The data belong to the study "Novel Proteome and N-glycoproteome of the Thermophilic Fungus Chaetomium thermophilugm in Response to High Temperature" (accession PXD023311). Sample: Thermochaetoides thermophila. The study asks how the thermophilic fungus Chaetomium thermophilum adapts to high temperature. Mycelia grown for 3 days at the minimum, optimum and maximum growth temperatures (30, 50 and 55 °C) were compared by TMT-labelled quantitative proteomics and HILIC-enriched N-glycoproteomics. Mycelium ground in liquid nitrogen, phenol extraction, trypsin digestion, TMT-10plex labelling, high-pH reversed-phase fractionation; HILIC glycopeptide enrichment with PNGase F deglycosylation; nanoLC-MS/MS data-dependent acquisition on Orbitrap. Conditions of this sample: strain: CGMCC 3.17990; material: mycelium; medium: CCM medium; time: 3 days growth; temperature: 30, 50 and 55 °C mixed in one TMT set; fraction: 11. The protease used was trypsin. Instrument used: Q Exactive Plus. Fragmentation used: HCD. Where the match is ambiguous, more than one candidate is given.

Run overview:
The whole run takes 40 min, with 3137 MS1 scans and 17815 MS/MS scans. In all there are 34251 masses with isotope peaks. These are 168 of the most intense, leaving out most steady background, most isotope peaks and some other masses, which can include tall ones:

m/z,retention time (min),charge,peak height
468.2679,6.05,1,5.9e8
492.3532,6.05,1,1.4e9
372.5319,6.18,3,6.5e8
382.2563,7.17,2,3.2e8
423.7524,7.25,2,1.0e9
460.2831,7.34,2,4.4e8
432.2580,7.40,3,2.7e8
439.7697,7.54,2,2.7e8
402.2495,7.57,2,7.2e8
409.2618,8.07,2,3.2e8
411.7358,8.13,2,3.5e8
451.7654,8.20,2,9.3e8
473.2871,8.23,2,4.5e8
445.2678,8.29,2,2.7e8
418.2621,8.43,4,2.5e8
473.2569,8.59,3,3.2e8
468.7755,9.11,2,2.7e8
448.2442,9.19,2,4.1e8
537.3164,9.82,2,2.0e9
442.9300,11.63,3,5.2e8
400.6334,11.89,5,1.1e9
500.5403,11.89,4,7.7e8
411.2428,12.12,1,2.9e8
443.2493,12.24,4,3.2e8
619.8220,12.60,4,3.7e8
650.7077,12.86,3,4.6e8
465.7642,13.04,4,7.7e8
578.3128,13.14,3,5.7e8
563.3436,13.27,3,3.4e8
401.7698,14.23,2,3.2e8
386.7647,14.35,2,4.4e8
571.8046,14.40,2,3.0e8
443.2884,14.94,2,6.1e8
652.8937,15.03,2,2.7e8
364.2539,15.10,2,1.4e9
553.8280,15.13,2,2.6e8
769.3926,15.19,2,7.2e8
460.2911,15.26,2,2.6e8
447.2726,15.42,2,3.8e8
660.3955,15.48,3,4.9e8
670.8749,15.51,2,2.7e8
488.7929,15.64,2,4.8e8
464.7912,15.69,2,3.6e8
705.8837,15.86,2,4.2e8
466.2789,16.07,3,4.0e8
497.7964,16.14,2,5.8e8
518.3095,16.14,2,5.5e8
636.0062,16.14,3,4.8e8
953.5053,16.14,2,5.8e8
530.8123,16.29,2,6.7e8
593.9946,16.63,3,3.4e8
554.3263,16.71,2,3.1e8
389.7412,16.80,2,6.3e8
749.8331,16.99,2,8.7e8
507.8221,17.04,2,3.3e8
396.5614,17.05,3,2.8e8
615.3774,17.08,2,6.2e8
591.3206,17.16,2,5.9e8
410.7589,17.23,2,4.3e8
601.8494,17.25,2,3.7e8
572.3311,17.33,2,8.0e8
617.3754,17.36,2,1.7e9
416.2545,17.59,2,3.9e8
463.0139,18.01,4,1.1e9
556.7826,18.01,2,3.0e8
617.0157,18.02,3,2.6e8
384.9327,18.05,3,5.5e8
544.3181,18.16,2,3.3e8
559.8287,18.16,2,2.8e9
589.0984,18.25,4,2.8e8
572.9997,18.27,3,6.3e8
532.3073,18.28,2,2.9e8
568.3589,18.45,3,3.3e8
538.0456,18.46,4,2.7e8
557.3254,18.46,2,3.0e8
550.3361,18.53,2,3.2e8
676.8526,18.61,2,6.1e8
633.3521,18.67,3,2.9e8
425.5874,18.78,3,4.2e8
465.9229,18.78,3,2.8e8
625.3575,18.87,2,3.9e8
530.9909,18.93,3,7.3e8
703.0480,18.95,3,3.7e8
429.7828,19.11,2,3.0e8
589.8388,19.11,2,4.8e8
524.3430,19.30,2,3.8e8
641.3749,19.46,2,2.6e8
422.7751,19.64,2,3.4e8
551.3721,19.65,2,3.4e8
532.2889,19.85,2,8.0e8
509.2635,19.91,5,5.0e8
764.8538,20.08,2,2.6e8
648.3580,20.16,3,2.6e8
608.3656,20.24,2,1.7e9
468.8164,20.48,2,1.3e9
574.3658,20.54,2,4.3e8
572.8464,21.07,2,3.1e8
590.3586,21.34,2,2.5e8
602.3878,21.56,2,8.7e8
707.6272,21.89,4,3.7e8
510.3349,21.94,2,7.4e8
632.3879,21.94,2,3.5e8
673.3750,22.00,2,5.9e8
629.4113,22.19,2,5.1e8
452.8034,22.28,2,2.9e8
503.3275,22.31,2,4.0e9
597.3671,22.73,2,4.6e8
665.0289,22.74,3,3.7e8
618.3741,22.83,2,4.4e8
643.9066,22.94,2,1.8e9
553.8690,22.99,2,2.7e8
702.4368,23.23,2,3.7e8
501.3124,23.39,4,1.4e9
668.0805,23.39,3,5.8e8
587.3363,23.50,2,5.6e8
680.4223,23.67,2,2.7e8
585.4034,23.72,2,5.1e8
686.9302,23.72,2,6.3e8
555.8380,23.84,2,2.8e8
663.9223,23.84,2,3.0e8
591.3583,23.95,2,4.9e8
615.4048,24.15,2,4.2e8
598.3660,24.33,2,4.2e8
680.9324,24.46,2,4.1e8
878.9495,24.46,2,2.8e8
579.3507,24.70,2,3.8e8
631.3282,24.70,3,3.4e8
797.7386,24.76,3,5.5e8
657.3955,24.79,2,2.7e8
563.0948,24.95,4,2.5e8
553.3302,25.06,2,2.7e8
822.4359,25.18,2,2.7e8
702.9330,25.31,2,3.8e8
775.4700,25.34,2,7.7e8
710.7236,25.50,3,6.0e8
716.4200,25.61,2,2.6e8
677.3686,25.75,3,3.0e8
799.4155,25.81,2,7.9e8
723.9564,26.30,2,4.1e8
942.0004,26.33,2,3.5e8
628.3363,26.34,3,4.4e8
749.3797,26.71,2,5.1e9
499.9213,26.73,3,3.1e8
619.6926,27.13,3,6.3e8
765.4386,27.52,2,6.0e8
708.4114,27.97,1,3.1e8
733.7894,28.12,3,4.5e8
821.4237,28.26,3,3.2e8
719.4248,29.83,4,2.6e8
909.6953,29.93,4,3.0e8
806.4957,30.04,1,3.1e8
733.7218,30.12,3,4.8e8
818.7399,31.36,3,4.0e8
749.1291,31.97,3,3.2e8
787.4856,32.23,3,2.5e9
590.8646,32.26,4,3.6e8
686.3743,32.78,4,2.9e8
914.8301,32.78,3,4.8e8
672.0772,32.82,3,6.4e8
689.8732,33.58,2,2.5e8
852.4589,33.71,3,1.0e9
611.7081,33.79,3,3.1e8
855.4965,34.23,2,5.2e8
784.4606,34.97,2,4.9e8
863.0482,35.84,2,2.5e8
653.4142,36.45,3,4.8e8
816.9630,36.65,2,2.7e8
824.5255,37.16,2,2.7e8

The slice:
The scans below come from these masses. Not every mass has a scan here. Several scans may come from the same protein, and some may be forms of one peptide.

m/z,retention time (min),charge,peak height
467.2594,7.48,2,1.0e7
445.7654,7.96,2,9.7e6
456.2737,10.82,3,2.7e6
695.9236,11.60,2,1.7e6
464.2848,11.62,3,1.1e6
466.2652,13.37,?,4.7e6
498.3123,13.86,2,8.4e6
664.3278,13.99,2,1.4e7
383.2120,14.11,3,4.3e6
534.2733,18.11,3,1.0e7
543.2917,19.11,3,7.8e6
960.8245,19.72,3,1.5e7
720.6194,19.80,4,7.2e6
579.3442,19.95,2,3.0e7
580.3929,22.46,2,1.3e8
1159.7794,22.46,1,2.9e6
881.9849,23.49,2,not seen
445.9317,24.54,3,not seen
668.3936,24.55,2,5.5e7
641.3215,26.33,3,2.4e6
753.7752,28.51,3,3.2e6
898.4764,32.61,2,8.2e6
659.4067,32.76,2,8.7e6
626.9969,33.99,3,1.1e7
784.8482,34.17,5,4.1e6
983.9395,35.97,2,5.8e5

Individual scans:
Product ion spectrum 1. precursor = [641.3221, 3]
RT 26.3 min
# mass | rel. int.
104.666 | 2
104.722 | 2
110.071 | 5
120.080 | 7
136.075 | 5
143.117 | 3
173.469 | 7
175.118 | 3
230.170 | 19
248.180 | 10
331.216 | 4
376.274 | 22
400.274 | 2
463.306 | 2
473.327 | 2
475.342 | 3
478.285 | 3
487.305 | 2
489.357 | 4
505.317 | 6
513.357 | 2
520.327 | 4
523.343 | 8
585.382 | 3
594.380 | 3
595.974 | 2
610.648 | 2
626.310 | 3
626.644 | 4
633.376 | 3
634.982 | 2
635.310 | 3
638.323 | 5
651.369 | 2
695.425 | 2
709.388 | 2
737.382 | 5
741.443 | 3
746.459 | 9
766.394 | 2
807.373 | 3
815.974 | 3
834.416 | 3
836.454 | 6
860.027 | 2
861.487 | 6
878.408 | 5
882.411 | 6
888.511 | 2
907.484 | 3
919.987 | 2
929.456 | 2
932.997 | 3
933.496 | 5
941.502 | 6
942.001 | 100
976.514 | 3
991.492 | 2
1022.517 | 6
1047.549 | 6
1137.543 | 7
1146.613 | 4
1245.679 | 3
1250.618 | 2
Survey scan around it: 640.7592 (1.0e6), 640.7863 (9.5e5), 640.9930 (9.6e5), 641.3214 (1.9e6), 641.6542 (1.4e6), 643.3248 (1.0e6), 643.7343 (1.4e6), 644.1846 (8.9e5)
Fragment matches:
136.075,imm(Y)
230.170,tag ion
331.216,b1
376.274,y1
463.306,y2
520.327,y3
634.982,p-NH3+++
651.369,y4
766.394,y5
807.373,b5
878.408,b6
929.456,y6
991.492,b7
Sequences that fit:
1. [+229.1629]-TTDMEAIYDMGSK[+229.1629] at M+2: 90%

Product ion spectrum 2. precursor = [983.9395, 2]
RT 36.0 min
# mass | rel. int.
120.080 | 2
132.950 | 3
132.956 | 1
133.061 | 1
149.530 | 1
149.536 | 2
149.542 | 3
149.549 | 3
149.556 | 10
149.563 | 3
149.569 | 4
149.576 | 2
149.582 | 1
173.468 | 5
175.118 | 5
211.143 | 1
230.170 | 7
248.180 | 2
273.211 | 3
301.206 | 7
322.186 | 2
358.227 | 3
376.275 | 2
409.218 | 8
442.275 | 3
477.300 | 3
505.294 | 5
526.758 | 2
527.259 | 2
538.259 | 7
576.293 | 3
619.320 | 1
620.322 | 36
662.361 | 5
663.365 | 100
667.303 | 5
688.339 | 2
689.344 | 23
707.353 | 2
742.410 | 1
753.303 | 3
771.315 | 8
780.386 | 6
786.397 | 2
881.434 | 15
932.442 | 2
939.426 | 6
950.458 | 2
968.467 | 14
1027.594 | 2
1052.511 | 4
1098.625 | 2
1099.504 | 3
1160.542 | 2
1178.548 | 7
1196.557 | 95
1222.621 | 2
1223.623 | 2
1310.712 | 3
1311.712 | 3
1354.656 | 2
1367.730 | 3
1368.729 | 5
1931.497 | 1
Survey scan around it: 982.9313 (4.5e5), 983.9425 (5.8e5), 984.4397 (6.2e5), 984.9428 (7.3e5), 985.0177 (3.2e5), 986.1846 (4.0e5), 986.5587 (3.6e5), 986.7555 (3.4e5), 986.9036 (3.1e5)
Fragment matches:
120.080,imm(F)
175.118,y1
230.170,tag ion
273.211,a1
301.206,b1
322.186,y2
358.227,b2
409.218,y3
477.300,a3
505.294,b3
538.259,y4
620.322,b4
667.303,y5
753.303,b5-H2O
771.315,b5
780.386,y6
881.434,y7
950.458,y8-H2O
968.467,y8
1099.504,y9
1178.548,y10-H2O
1196.557,y10
Sequences that fit:
1. [+229.1629]-AGFDC[+47.9847]PMSTLEESFR: 90%

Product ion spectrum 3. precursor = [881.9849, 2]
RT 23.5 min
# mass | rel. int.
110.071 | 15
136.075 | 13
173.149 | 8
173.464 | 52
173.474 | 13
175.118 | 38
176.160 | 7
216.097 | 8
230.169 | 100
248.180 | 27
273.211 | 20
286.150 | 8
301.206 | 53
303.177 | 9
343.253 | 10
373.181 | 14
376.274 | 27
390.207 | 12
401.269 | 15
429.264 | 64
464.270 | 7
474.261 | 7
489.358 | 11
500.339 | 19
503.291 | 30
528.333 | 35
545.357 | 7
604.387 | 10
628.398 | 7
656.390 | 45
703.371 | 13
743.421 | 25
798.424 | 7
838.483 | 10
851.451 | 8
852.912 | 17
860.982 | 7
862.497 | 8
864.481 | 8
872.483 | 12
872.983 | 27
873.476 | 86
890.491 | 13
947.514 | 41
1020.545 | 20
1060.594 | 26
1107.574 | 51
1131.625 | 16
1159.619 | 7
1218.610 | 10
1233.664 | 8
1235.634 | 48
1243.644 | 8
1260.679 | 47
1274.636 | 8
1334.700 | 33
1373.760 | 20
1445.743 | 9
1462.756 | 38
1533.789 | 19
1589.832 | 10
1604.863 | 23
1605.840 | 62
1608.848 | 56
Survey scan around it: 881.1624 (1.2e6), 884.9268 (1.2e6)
Fragment matches:
175.118,y1
216.097,int(QS)
230.169,tag ion
273.211,a1
286.150,y2-NH3
301.206,b1
303.177,y2
373.181,y3-NH3
390.207,y3
401.269,a2
429.264,b2
500.339,a3
503.291,y4
528.333,b3
628.398,a4
656.390,b4
703.371,y6
743.421,b5
862.497,a6
872.483,b6-H2O
872.983,p-H2O++
873.476,y8
890.491,b6
947.514,b7
1020.545,y9
1060.594,b8
1107.574,y10
1131.625,b9
1218.610,y11-NH3
1235.634,y11
1243.644,b10-NH3
1260.679,b10
1334.700,y12
1373.760,b11
1445.743,y13-NH3
1462.756,y13
Sequences that fit:
1. [+229.1629]-AQVQSFGIAEISQR: 99%

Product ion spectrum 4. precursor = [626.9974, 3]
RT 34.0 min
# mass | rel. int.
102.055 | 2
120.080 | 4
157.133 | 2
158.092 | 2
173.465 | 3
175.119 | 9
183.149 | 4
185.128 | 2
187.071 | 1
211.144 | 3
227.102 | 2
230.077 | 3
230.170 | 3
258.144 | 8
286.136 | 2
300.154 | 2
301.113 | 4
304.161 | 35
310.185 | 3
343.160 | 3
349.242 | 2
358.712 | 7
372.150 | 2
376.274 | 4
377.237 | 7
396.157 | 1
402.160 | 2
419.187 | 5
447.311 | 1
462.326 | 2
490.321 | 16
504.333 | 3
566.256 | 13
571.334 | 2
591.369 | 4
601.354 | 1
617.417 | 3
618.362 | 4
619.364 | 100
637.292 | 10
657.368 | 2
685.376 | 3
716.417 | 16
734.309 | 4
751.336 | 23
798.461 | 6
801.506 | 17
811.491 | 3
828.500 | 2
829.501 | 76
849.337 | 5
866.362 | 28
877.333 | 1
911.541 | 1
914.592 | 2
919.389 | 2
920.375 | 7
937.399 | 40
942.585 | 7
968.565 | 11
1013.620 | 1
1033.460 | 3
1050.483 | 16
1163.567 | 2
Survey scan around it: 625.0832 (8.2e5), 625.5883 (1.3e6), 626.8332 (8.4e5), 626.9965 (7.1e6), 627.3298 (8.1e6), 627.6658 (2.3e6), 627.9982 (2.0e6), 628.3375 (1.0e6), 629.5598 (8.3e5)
Fragment matches:
102.055,imm(E)
120.080,imm(F)
157.133,int(LA-CO)
158.092,y1-NH3
175.119,y1
183.149,int(PL-CO)
185.128,int(LA)
187.071,int(AD)
211.144,int(PL)
227.102,int(EP)
230.077,int(DN)
230.170,tag ion
300.154,int(LAD)
301.113,int(ADN)
304.161,y2
349.242,a1
372.150,int(ADNA)
377.237,b1
402.160,y3-NH3
419.187,y3
462.326,a2
490.321,b2
566.256,y4
591.369,a3
601.354,b3-H2O
619.364,b3
637.292,y5
716.417,b4
734.309,y6-NH3
751.336,y6
801.506,a5
811.491,b5-H2O
829.501,b5
849.337,y7-NH3
866.362,y7
914.592,a6
919.389,y8-H2O
920.375,y8-NH3
937.399,y8
942.585,b6
1013.620,b7
1033.460,y9-NH3
1050.483,y9
1163.567,y10
Sequences that fit:
1. [+229.1629]-FLEPLLADNAFDER: 99%

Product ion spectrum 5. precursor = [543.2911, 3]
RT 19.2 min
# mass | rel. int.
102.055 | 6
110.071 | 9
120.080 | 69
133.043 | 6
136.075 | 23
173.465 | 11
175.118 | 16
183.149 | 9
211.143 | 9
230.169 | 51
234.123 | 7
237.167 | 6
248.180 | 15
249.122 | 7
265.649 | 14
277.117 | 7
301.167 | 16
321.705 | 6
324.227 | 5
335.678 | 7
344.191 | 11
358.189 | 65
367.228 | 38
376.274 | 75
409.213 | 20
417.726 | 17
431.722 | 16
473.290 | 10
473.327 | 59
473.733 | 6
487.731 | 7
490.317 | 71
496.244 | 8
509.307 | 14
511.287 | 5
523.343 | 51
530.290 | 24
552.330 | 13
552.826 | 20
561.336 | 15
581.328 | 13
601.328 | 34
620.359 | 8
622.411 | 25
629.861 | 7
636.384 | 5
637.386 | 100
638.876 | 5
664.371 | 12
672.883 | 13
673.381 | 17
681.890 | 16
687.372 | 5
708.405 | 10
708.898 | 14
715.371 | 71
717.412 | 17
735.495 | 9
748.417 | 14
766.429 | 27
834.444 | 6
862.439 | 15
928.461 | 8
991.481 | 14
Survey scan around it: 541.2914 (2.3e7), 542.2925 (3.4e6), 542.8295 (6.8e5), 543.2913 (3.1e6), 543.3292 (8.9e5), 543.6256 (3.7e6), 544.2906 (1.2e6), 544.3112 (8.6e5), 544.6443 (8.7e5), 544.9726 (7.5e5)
Fragment matches:
102.055,imm(E)
110.071,imm(H)
120.080,imm(F)
136.075,imm(Y)
230.169,tag ion
249.122,int(FE-CO)
265.649,b2++
277.117,int(FE)
301.167,b3++
358.189,b4++
367.228,b1
376.274,y1
431.722,b5++
473.290,y2-NH3
487.731,b6-NH3++
490.317,y2
496.244,b6++
530.290,b2
601.328,b3
620.359,y3-NH3
637.386,y3
687.372,a4
715.371,b4
748.417,y4-H2O
766.429,y4
834.444,a5
862.439,b5
991.481,b6
Sequences that fit:
1. [+229.1629]-HYANFEFNK[+229.1629]: 99%

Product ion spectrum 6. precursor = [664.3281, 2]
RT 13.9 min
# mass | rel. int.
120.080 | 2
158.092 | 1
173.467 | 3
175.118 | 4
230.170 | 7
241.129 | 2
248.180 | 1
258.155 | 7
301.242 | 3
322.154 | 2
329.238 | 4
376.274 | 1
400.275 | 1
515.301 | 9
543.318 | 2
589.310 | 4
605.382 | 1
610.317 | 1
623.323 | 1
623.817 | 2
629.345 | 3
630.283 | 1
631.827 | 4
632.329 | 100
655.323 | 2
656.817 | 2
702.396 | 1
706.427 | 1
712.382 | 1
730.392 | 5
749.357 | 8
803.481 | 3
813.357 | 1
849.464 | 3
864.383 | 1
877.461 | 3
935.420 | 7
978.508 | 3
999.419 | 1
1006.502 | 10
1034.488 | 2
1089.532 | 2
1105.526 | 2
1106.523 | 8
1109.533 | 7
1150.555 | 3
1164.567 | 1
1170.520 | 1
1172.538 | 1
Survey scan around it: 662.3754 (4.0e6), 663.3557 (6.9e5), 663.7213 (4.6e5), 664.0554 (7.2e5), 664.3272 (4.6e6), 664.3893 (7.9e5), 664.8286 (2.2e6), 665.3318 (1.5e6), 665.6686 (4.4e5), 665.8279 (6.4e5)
Fragment matches:
120.080,imm(F)
158.092,y1-NH3
175.118,y1
230.170,tag ion
258.155,y2-CH4SO
301.242,a1
322.154,y2
329.238,b1
400.275,b2
515.301,b3
629.345,b4
632.329,p-CH4SO++
655.323,p-H2O++
702.396,a5
712.382,b5-H2O
730.392,b5
749.357,y6-CH4SO
813.357,y6
849.464,a6
864.383,y7-CH4SO
877.461,b6
935.420,y8-CH4SO
978.508,a7
999.419,y8
1006.502,b7
1089.532,b8-CH4SO
Sequences that fit:
1. [+229.1629]-VADNTFEM[+15.9949]R: 99%

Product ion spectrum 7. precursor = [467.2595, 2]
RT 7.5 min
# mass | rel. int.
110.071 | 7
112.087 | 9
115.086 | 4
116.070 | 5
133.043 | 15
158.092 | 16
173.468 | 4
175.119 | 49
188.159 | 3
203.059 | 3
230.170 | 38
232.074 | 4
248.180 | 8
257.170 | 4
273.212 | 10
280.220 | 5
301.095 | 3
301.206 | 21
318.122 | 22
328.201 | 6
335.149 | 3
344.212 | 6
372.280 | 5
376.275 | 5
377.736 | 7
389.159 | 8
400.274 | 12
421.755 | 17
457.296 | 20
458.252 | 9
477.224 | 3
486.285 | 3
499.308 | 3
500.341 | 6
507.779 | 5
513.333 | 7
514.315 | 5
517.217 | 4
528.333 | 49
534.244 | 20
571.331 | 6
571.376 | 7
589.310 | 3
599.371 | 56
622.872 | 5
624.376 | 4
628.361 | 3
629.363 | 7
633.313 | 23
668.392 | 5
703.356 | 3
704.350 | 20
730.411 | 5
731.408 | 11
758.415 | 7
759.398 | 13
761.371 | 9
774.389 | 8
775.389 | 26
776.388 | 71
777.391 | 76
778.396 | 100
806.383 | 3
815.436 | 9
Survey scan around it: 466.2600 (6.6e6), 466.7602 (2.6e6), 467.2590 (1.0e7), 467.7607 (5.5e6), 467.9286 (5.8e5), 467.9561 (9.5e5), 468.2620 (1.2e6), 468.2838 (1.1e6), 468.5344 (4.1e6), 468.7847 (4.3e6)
Fragment matches:
112.087,imm(R-NH3)
133.043,imm(C(cam))
158.092,y1-NH3
175.119,y1
230.170,tag ion
273.212,a1
301.206,b1
318.122,y2-NH3
335.149,y2
372.280,a2
389.159,y3-NH3
400.274,b2
457.296,b3
458.252,p-H2O++
477.224,y4
500.341,a4
517.217,y5-NH3
528.333,b4
534.244,y5
571.376,a5
599.371,b5
633.313,y6
731.408,a6
759.398,b6
Sequences that fit:
1. [+229.1629]-AVGAAC[+57.0215]R: 99%

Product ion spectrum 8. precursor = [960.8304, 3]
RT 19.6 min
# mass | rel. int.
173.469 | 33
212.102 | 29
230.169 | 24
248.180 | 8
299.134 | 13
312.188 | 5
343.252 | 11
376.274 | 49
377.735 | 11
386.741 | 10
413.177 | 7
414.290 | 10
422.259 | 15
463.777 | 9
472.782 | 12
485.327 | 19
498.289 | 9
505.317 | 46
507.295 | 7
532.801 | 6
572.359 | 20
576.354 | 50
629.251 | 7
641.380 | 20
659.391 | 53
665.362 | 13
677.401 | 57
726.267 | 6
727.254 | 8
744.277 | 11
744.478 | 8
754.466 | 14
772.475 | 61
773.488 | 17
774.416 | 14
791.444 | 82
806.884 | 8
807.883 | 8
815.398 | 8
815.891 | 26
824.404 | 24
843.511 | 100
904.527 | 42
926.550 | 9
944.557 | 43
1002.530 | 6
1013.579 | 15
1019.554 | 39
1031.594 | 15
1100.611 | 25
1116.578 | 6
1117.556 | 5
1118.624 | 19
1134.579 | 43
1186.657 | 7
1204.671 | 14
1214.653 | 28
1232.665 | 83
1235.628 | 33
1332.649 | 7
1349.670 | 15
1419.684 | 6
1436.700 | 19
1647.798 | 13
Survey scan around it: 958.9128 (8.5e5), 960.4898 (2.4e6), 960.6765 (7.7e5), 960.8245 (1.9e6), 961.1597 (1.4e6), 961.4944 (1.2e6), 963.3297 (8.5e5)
Fragment matches:
212.102,int(NP)
230.169,tag ion
299.134,int(SNP)
343.252,b1
376.274,y1
413.177,int(SNPN)
414.290,b2
485.327,b3
505.317,y2
572.359,b4
576.354,y3
629.251,int(PNSNTD)
641.380,b5-H2O
659.391,b5
677.401,y4
744.478,a6
754.466,b6-H2O
772.475,b6
774.416,y5-NH3
791.444,y5
815.398,y13-H2O++
815.891,y13-NH3++
824.404,y13++
843.511,b7
904.527,y6
926.550,b8-H2O
944.557,b8
1002.530,y7-NH3
1013.579,b9-H2O
1019.554,y7
1031.594,b9
1100.611,b10-H2O
1116.578,y8-H2O
1117.556,y8-NH3
1118.624,b10
1134.579,y8
1204.671,a11
1214.653,b11-H2O
1232.665,b11
1235.628,y9
1332.649,y10-NH3
1349.670,y10
1419.684,y11-NH3
1436.700,y11
1647.798,y13
Sequences that fit:
1. [+229.1629]-LAASSLATSSNPNSNTDDLNTAEK[+229.1629] at M+1: 90%

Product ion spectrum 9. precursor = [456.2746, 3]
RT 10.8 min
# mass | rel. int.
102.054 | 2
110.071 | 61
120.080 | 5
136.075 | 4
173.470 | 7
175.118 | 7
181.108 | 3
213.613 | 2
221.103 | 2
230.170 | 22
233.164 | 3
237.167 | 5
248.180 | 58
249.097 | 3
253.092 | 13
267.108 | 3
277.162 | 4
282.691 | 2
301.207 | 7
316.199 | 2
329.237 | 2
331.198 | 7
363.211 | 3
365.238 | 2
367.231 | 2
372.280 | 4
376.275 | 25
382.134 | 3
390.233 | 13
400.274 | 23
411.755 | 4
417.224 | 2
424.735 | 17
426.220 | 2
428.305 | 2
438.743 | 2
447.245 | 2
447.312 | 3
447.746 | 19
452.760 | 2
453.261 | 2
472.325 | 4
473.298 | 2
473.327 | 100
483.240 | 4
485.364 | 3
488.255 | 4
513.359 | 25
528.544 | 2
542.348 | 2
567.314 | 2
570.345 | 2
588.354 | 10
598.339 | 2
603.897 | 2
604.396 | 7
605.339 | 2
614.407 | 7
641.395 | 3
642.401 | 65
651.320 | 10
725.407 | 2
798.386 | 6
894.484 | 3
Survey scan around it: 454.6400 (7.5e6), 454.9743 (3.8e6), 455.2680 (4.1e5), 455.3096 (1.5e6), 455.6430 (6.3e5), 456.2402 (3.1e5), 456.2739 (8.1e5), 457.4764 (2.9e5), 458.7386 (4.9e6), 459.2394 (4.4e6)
Fragment matches:
102.054,imm(E)
110.071,imm(H)
230.170,tag ion
237.167,y2++
249.097,int(EH-H2O)
253.092,int(HD)
267.108,int(EH)
301.207,b1
363.211,y4++
372.280,a2
376.275,y1
382.134,int(EHD)
390.233,b5++
400.274,b2
438.743,b6-H2O++
447.746,b6++
473.327,y2
485.364,a3
513.359,b3
570.345,y3-H2O
588.354,y3
614.407,a4
642.401,b4
725.407,y4
894.484,b6
Sequences that fit:
1. [+229.1629]-AVIEHDPK[+229.1629]: 99%

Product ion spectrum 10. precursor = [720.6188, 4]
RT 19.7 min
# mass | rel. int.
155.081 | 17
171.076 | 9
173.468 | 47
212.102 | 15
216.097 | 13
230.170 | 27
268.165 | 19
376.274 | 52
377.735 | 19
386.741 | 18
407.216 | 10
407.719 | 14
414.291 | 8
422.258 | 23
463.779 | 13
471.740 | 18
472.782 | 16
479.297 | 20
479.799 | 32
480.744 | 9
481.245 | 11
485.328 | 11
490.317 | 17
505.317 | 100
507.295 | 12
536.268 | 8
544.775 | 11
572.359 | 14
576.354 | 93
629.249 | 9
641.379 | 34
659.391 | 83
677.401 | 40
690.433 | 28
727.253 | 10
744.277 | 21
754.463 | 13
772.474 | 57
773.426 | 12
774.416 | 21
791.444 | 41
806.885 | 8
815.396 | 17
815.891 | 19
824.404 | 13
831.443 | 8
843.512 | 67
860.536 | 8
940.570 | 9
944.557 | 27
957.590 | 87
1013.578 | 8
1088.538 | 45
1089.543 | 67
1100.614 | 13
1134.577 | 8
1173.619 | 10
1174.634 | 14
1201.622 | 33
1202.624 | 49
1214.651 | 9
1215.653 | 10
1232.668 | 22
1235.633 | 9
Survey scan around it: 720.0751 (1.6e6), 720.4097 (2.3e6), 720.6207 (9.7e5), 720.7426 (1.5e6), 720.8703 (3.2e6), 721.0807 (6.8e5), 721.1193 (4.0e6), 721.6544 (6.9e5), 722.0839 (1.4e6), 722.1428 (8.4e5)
Fragment matches:
212.102,int(NP)
216.097,int(NT)
230.170,tag ion
376.274,y1
414.291,b2
485.328,b3
505.317,y2
572.359,b4
576.354,y3
629.249,int(PNSNTD)
641.379,b5-H2O
659.391,b5
677.401,y4
754.463,b6-H2O
772.474,b6
774.416,y5-NH3
791.444,y5
815.396,y13-H2O++
815.891,y13-NH3++
824.404,y13++
843.512,b7
944.557,b8
1013.578,b9-H2O
1100.614,b10-H2O
1134.577,y8
1214.651,b11-H2O
1215.653,b11-H2O isotope
1232.668,b11
1235.633,y9
Sequences that fit:
1. [+229.1629]-LAASSLATSSNPNSNTDDLNTAEK[+229.1629]: 99%

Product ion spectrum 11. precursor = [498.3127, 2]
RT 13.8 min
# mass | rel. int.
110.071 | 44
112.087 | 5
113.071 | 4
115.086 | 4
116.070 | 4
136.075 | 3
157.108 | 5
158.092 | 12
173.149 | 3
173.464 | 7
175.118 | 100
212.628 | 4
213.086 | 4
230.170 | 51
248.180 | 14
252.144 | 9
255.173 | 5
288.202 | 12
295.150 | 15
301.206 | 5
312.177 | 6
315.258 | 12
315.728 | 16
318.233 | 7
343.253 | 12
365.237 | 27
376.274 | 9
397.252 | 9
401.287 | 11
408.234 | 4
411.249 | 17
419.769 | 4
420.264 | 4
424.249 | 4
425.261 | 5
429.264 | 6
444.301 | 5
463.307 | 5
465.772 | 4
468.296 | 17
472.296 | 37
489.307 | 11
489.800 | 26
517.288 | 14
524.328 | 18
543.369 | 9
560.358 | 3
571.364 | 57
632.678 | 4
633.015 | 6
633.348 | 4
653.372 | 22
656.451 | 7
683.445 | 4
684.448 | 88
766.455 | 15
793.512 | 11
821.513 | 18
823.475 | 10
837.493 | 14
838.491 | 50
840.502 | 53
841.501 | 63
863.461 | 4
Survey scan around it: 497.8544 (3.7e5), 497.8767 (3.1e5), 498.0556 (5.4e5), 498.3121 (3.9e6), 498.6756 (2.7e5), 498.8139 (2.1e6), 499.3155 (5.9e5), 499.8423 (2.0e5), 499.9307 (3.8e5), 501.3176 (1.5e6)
Fragment matches: -
Sequences that fit: no confident match

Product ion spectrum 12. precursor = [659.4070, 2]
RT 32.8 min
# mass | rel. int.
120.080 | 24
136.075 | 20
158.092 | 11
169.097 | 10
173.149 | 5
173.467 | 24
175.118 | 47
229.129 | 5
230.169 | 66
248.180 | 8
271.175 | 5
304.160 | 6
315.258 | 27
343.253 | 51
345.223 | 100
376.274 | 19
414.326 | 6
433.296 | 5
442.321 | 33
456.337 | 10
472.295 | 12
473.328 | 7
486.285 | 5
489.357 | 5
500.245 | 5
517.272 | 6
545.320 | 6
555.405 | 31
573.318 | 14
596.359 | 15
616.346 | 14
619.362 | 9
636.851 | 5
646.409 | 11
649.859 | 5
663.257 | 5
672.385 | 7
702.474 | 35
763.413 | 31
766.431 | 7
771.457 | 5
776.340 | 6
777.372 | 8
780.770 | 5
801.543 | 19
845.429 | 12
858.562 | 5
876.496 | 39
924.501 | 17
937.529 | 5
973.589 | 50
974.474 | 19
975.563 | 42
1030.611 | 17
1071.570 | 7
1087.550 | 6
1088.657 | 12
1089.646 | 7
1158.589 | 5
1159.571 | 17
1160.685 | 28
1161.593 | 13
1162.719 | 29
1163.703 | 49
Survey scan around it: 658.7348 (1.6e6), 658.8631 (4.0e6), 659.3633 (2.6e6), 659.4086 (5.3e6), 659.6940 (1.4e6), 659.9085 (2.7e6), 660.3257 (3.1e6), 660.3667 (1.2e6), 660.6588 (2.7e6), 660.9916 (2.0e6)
Fragment matches:
120.080,imm(F)
158.092,y1-NH3
175.118,y1
230.169,tag ion
271.175,y2-NH3
315.258,a1
343.253,b1
345.223,y3
414.326,a2
442.321,b2
500.245,y5-NH3
517.272,y5
555.405,b3
616.346,y6
702.474,b4
763.413,y7
801.543,b5
858.562,b6
876.496,y8
973.589,b7
975.563,y9
1030.611,b8
Sequences that fit:
1. [+229.1629]-LVLFVGDGLR: 99%
Likely also present: [+229.1629]-IEFFTGFAR (2+, m/z 658.86): b2 472.295, b3 619.362, b4 766.431, y7 845.429, b6 924.501, y8 974.474, b7 1071.570

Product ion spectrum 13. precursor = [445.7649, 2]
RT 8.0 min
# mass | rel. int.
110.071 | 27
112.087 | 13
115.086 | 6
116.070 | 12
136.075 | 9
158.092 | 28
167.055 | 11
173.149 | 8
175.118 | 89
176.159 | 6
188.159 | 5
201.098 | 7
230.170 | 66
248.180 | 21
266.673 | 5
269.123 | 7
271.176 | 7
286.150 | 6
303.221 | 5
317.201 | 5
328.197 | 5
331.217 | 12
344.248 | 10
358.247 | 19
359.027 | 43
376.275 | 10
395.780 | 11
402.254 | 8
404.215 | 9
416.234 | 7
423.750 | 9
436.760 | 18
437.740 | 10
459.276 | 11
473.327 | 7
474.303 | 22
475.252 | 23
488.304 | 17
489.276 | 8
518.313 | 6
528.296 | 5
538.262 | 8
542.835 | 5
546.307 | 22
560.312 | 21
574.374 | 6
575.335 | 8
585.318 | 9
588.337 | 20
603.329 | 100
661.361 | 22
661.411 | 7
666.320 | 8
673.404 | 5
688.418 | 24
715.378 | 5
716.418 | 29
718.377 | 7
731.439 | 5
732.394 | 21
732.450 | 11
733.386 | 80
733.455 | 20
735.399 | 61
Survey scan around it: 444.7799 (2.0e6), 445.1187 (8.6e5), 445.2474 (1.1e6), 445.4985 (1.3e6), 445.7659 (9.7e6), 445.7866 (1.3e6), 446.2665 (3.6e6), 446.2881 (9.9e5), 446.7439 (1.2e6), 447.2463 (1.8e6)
Fragment matches:
112.087,imm(R-NH3)
158.092,y1-NH3
175.118,y1
230.170,tag ion
271.176,y2-NH3
303.221,a1
328.197,y3-NH3
331.217,b1
402.254,b2
436.760,p-H2O++
459.276,b3
489.276,y5
518.313,a4
528.296,b4-H2O
546.307,b4
560.312,y6
575.335,a5
585.318,b5-H2O
603.329,b5
688.418,a6
716.418,b6
Sequences that fit:
1. [+229.1629]-TAGSGLR: 99%

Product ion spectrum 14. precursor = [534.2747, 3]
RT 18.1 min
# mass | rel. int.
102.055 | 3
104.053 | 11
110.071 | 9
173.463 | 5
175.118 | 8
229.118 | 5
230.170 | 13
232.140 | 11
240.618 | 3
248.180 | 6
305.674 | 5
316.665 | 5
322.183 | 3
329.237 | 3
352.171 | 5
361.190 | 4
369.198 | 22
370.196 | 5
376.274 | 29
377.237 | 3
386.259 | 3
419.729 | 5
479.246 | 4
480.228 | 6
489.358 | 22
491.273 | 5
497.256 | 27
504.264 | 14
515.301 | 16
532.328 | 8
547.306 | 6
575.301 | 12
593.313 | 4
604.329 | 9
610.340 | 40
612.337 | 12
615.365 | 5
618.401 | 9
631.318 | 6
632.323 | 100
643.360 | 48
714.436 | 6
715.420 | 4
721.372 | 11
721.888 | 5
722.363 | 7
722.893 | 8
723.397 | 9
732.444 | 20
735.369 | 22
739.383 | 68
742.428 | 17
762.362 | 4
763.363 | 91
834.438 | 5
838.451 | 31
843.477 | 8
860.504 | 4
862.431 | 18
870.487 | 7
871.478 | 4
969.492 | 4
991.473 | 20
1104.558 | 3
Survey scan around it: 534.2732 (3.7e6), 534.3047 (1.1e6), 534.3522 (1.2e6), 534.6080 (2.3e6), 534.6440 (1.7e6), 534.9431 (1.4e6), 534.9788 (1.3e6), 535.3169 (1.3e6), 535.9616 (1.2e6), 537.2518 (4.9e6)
Fragment matches:
102.055,imm(E)
104.053,imm(M)
110.071,imm(H)
175.118,y1
229.118,int(VE)
230.170,tag ion
232.140,y2
240.618,y4-NH3++
305.674,y5++
352.171,y3-NH3
361.190,y6-H2O++
369.198,y3
370.196,y6++
419.729,y7++
479.246,y4-H2O
480.228,y4-NH3
497.256,y4
504.264,b2
547.306,a3
575.301,b3
593.313,y5-NH3
604.329,a4
610.340,y5
632.323,b4
721.372,y6-H2O
722.363,y6-NH3
735.369,a5
739.383,y6
763.363,b5
834.438,a6
838.451,y7
862.431,b6
969.492,y8
991.473,b7
1104.558,b8
Sequences that fit:
1. [+229.1629]-Q[-17.0265]YAGMVELQHGR: 75%

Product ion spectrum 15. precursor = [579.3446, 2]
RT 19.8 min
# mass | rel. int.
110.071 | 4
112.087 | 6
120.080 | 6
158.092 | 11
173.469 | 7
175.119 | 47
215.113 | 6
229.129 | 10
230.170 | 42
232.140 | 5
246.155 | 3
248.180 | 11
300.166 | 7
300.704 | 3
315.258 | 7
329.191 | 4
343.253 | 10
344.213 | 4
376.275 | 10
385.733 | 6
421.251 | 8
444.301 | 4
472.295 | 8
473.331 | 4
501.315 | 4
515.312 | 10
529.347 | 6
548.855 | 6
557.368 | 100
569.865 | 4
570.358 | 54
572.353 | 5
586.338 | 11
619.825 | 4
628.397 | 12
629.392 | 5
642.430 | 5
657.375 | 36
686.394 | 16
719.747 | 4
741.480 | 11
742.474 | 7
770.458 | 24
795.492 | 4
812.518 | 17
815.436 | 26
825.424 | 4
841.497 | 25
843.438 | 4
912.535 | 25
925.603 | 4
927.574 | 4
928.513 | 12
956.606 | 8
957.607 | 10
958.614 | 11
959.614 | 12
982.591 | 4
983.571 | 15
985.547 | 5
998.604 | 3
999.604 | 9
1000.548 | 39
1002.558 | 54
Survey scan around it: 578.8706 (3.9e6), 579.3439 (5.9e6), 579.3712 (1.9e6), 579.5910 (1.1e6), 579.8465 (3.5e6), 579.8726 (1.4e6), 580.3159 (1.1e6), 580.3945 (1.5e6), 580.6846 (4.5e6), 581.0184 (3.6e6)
Fragment matches:
112.087,imm(R-NH3)
158.092,y1-NH3
175.119,y1
229.129,y2-NH3
230.170,tag ion
246.155,y2
300.166,y3-NH3
315.258,a1
343.253,b1
444.301,a2
472.295,b2
501.315,y5
572.353,y6
586.338,b3
657.375,b4
686.394,y7
770.458,b5
815.436,y8
841.497,b6
912.535,b7
983.571,b8
Sequences that fit:
1. [+229.1629]-LENALAAAR: 99%

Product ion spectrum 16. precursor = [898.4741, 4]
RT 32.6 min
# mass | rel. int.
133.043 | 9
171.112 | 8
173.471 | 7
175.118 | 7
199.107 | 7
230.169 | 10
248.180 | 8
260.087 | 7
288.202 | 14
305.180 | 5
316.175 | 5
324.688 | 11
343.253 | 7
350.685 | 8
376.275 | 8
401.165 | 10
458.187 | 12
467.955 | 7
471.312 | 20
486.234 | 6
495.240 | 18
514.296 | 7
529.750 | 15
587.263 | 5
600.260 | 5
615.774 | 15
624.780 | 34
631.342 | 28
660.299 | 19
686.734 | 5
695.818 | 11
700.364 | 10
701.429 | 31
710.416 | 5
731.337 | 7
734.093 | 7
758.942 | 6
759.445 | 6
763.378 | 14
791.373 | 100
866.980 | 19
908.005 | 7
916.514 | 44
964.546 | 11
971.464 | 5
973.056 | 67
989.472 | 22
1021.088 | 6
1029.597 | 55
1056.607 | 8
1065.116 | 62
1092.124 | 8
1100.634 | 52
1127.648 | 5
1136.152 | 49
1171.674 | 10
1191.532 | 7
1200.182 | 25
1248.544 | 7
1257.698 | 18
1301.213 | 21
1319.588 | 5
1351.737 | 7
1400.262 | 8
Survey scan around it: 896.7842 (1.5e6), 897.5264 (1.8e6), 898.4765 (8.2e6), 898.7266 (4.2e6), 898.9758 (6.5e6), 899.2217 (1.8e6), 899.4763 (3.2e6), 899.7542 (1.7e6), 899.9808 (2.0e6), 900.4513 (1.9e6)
Fragment matches:
133.043,imm(C(cam))
171.112,int(PT-CO)
175.118,y1
199.107,int(PT)
230.169,tag ion
260.087,int(SDG)
288.202,y2
343.253,b1
401.165,int(PTSD)
458.187,int(PTSDG)
467.955,y9+++
471.312,b2
514.296,y4
631.342,b3
686.734,y15+++
701.429,y9++
710.416,y16+++
734.093,y17+++
758.942,y10++
759.445,y10++ isotope
763.378,a4
791.373,b4
866.980,y12++
908.005,y13-NH3++
916.514,y13++
964.546,y14-NH3++
971.464,b6-H2O
973.056,y14++
989.472,b6
1021.088,y15-NH3++
1029.597,y15++
1056.607,y16-NH3++
1065.116,y16++
1092.124,y17-NH3++
1100.634,y17++
1127.648,y18-NH3++
1136.152,y18++
1171.674,y19++
1191.532,b8
1200.182,y20++
1248.544,b9
1257.698,y21++
1301.213,y22++
1319.588,b10
1351.737,y23++
1400.262,y24++
Sequences that fit:
1. [+229.1629]-LQC[+57.0215]C[+57.0215]PTSDGAAAAIIVSEDFLNK[+229.1629]RPELR at M+1: 99%

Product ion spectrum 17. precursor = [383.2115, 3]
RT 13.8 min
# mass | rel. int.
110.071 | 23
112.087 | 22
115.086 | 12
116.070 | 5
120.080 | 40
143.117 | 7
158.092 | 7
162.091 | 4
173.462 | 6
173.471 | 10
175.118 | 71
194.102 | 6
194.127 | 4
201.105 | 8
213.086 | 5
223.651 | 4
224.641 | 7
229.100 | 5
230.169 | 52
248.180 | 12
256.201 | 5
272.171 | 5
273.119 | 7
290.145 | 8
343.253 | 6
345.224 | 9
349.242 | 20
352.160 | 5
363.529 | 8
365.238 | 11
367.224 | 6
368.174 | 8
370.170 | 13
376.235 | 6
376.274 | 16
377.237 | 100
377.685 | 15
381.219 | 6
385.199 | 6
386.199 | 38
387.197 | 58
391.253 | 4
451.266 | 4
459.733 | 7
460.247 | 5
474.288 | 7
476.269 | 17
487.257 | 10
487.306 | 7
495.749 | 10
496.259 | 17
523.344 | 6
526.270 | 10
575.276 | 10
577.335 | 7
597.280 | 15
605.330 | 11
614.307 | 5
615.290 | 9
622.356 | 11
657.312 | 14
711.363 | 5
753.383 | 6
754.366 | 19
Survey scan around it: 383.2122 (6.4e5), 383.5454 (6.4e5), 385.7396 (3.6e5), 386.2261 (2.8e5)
Fragment matches:
112.087,imm(R-NH3)
120.080,imm(F)
158.092,y1-NH3
175.118,y1
194.102,y3++
201.105,int(PM-CO)
213.086,int(PD)
229.100,int(PM)
230.169,tag ion
273.119,y2-NH3
290.145,y2
349.242,a1
370.170,y3-NH3
377.237,b1
377.685,y6-NH3++
381.219,b4++
385.199,int(PMR)
386.199,y6++
387.197,y3
474.288,b2
487.257,b6++
526.270,y4-NH3
577.335,a3
597.280,int(PMRPD)
605.330,b3
657.312,y5-NH3
753.383,y6-H2O
754.366,y6-NH3
Sequences that fit:
1. [+229.1629]-FPMRPDR: 99%

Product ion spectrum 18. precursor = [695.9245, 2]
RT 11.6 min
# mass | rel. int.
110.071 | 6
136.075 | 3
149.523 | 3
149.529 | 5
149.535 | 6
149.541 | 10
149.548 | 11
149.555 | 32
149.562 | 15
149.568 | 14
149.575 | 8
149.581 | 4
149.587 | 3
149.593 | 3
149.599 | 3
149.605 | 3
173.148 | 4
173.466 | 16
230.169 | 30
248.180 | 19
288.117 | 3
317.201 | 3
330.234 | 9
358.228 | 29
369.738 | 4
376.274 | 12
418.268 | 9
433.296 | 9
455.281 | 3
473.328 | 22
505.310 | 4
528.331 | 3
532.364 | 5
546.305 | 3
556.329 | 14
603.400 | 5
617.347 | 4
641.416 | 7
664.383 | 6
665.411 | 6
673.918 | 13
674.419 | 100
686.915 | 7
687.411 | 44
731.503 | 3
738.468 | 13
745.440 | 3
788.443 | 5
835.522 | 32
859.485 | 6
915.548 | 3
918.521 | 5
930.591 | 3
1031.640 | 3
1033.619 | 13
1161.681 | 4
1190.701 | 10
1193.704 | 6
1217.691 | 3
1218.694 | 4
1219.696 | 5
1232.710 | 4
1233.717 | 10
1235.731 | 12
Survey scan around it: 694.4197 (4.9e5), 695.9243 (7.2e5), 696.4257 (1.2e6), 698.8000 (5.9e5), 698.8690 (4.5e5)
Fragment matches:
230.169,tag ion
330.234,a1
358.228,b1
369.738,y5++
376.274,y1
418.268,y6++
455.281,b2
473.328,y2
528.331,a3
556.329,b3
641.416,y4
686.915,p-H2O++
687.411,p-NH3++
738.468,y5
835.522,y6
918.521,b7
1033.619,y8
Sequences that fit:
1. [+229.1629]-QPTPPPAPK[+229.1629]: 99%

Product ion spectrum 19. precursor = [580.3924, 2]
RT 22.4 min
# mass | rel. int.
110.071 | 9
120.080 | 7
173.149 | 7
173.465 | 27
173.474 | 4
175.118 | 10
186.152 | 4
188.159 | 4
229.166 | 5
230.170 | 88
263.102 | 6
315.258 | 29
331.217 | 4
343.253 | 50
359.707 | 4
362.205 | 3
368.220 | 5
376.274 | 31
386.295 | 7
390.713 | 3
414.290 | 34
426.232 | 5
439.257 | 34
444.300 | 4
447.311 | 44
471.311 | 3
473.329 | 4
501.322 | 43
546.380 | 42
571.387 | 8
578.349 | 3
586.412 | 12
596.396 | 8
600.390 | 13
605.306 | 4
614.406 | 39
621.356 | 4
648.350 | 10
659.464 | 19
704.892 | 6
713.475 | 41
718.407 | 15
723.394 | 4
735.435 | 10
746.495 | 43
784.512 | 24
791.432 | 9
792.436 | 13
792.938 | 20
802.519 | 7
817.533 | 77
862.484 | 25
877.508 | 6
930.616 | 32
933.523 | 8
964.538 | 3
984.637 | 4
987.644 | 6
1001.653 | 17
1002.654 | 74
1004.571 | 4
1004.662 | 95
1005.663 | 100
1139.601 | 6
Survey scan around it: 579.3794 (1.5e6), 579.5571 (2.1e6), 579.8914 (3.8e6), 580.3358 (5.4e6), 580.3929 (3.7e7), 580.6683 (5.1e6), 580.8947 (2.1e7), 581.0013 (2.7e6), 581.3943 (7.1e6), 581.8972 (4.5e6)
Fragment matches:
230.170,tag ion
315.258,a1
343.253,b1
376.274,y1
386.295,a2
414.290,b2
447.311,y2
473.329,a3
501.322,b3
546.380,y3
571.387,p-H2O++
586.412,a4
596.396,b4-H2O
614.406,b4
659.464,y4
713.475,b5
746.495,y5
784.512,b6
817.533,y6
Sequences that fit:
1. [+229.1629]-LASIVAK[+229.1629]: 99%

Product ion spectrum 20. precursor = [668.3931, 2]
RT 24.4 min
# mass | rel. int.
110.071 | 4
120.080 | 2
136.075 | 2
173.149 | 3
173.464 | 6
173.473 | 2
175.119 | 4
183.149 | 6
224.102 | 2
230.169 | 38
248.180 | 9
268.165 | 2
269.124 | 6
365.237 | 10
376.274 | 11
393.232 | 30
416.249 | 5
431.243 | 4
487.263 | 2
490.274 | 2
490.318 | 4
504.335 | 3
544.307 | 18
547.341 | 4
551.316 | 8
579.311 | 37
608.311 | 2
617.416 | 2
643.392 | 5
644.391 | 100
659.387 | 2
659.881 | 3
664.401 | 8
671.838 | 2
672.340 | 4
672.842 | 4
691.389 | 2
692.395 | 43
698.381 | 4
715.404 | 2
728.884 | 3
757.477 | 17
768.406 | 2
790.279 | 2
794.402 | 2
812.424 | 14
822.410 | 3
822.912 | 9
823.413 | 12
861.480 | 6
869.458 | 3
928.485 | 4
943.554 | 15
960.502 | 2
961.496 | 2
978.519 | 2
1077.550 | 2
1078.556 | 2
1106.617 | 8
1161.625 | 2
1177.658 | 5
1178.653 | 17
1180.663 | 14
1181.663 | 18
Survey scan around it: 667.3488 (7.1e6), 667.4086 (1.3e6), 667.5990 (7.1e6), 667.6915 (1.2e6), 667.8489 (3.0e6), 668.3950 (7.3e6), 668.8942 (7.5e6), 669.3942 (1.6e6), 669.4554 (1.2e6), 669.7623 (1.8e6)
Fragment matches:
136.075,imm(Y)
230.169,tag ion
268.165,int(LPG)
269.124,int(PGN)
365.237,a1
376.274,y1
393.232,b1
490.318,y2
547.341,y3
551.316,a2
579.311,b2
644.391,y4
659.387,p-H2O++
659.881,p-NH3++
664.401,a3
692.395,b3
757.477,y5
943.554,y6
Sequences that fit:
1. [+229.1629]-YWLPGNK[+229.1629]: 99%

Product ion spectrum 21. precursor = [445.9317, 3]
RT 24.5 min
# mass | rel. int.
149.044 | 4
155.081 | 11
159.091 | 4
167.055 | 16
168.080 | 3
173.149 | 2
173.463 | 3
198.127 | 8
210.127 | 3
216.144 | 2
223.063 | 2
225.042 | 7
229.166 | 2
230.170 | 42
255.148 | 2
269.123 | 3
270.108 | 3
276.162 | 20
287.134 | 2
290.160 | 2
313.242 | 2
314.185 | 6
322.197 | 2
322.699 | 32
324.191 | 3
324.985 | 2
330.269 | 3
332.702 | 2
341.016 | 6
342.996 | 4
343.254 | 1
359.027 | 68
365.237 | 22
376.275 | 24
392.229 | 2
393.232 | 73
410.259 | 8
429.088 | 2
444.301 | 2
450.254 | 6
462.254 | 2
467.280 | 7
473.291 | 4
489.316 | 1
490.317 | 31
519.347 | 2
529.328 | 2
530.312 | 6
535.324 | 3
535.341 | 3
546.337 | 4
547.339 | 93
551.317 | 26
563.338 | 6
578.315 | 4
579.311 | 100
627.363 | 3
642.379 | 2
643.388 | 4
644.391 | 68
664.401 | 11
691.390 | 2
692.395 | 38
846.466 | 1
Same neutral mass as scan 20, at another charge and at about the same time. Shared peaks include that scan's b1, b2, b3, y1, y2, y3 and y4.
Fragment matches:
155.081,int(PG)
159.091,imm(W)
230.170,tag ion
269.123,int(PGN)
314.185,y4-NH3++
322.699,y4++
365.237,a1
376.275,y1
393.232,b1
473.291,y2-NH3
490.317,y2
529.328,y3-H2O
530.312,y3-NH3
547.339,y3
551.317,a2
579.311,b2
627.363,y4-NH3
644.391,y4
664.401,a3
692.395,b3
846.466,b5
Sequences that fit:
1. [+229.1629]-YWLPGNK[+229.1629]: 99%

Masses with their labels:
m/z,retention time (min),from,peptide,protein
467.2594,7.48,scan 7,[+229.1629]-AVGAAC[+57.0215]R,Uncharacterized protein (G0S106)
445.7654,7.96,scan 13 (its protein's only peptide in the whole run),[+229.1629]-TAGSGLR,Putative bhlh/zip transcription factor (G0S0G3) (rests on one peptide)
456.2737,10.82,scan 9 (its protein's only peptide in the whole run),[+229.1629]-AVIEHDPK[+229.1629],P-type Cu(+) transporter (G0SD65) (rests on one peptide)
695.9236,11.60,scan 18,[+229.1629]-QPTPPPAPK[+229.1629],Uncharacterized protein (G0S106)
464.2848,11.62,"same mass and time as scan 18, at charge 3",[+229.1629]-QPTPPPAPK[+229.1629],Uncharacterized protein (G0S106)
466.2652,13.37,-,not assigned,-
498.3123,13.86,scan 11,not assigned,-
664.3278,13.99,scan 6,[+229.1629]-VADNTFEM[+15.9949]R,NmrA-like domain-containing protein (G0SFV9)
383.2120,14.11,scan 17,[+229.1629]-FPMRPDR,NmrA-like domain-containing protein (G0SFV9)
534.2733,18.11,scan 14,[+229.1629]-Q[-17.0265]YAGMVELQHGR (uncertain),"NmrA-like domain-containing protein (G0SFV9), if the peptide is right"
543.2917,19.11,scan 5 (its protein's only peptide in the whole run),[+229.1629]-HYANFEFNK[+229.1629],"Isoleucine--tRNA ligase, mitochondrial (G0SHX4) (rests on one peptide)"
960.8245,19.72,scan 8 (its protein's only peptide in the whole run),[+229.1629]-LAASSLATSSNPNSNTDDLNTAEK[+229.1629] at M+1,GST N-terminal domain-containing protein (G0SDI5) (rests on one peptide)
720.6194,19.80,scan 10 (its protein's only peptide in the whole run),[+229.1629]-LAASSLATSSNPNSNTDDLNTAEK[+229.1629],GST N-terminal domain-containing protein (G0SDI5) (rests on one peptide)
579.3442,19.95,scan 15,[+229.1629]-LENALAAAR,Uncharacterized protein (G0S106)
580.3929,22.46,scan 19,[+229.1629]-LASIVAK[+229.1629],60S ribosomal protein L16-like protein (G0SH61)
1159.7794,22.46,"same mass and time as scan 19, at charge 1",[+229.1629]-LASIVAK[+229.1629],60S ribosomal protein L16-like protein (G0SH61)
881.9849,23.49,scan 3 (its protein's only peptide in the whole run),[+229.1629]-AQVQSFGIAEISQR,chitin synthase (G0S3N9) (rests on one peptide)
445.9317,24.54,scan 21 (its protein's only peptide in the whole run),[+229.1629]-YWLPGNK[+229.1629],CREG-like beta-barrel domain-containing protein (G0S185) (rests on one peptide)
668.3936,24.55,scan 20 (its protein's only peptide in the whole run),[+229.1629]-YWLPGNK[+229.1629],CREG-like beta-barrel domain-containing protein (G0S185) (rests on one peptide)
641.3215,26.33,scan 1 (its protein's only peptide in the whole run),[+229.1629]-TTDMEAIYDMGSK[+229.1629] at M+2,RuvB-like helicase (G0RYC2) (rests on one peptide)
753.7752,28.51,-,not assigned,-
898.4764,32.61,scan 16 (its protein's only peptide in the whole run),[+229.1629]-LQC[+57.0215]C[+57.0215]PTSDGAAAAIIVSEDFLNK[+229.1629]RPELR at M+1,propanoyl-CoA C-acyltransferase (G0RZ23) (rests on one peptide)
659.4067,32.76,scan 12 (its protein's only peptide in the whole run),[+229.1629]-LVLFVGDGLR,GPI ethanolamine phosphate transferase 1 (G0S637) (rests on one peptide)
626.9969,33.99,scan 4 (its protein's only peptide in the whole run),[+229.1629]-FLEPLLADNAFDER,Acid phosphatase-like protein (G0RZ77) (rests on one peptide)
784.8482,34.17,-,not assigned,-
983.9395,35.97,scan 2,[+229.1629]-AGFDC[+47.9847]PMSTLEESFR,NmrA-like domain-containing protein (G0SFV9)

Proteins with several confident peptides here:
- Scans 2, 6 and 17: 3 peptides of NmrA-like domain-containing protein (CTHT_0072310, G0SFV9, Chaetomium thermophilum). These scans cover residues 212-227 and 327-341 of its 356 residues. Scan 14 may belong here too.
- Scans 7, 15 and 18: 3 peptides of Uncharacterized protein (CTHT_0011900, G0S106, Chaetomium thermophilum). These scans cover residues 290-298, 978-984 and 1028-1036 of its 1050 residues.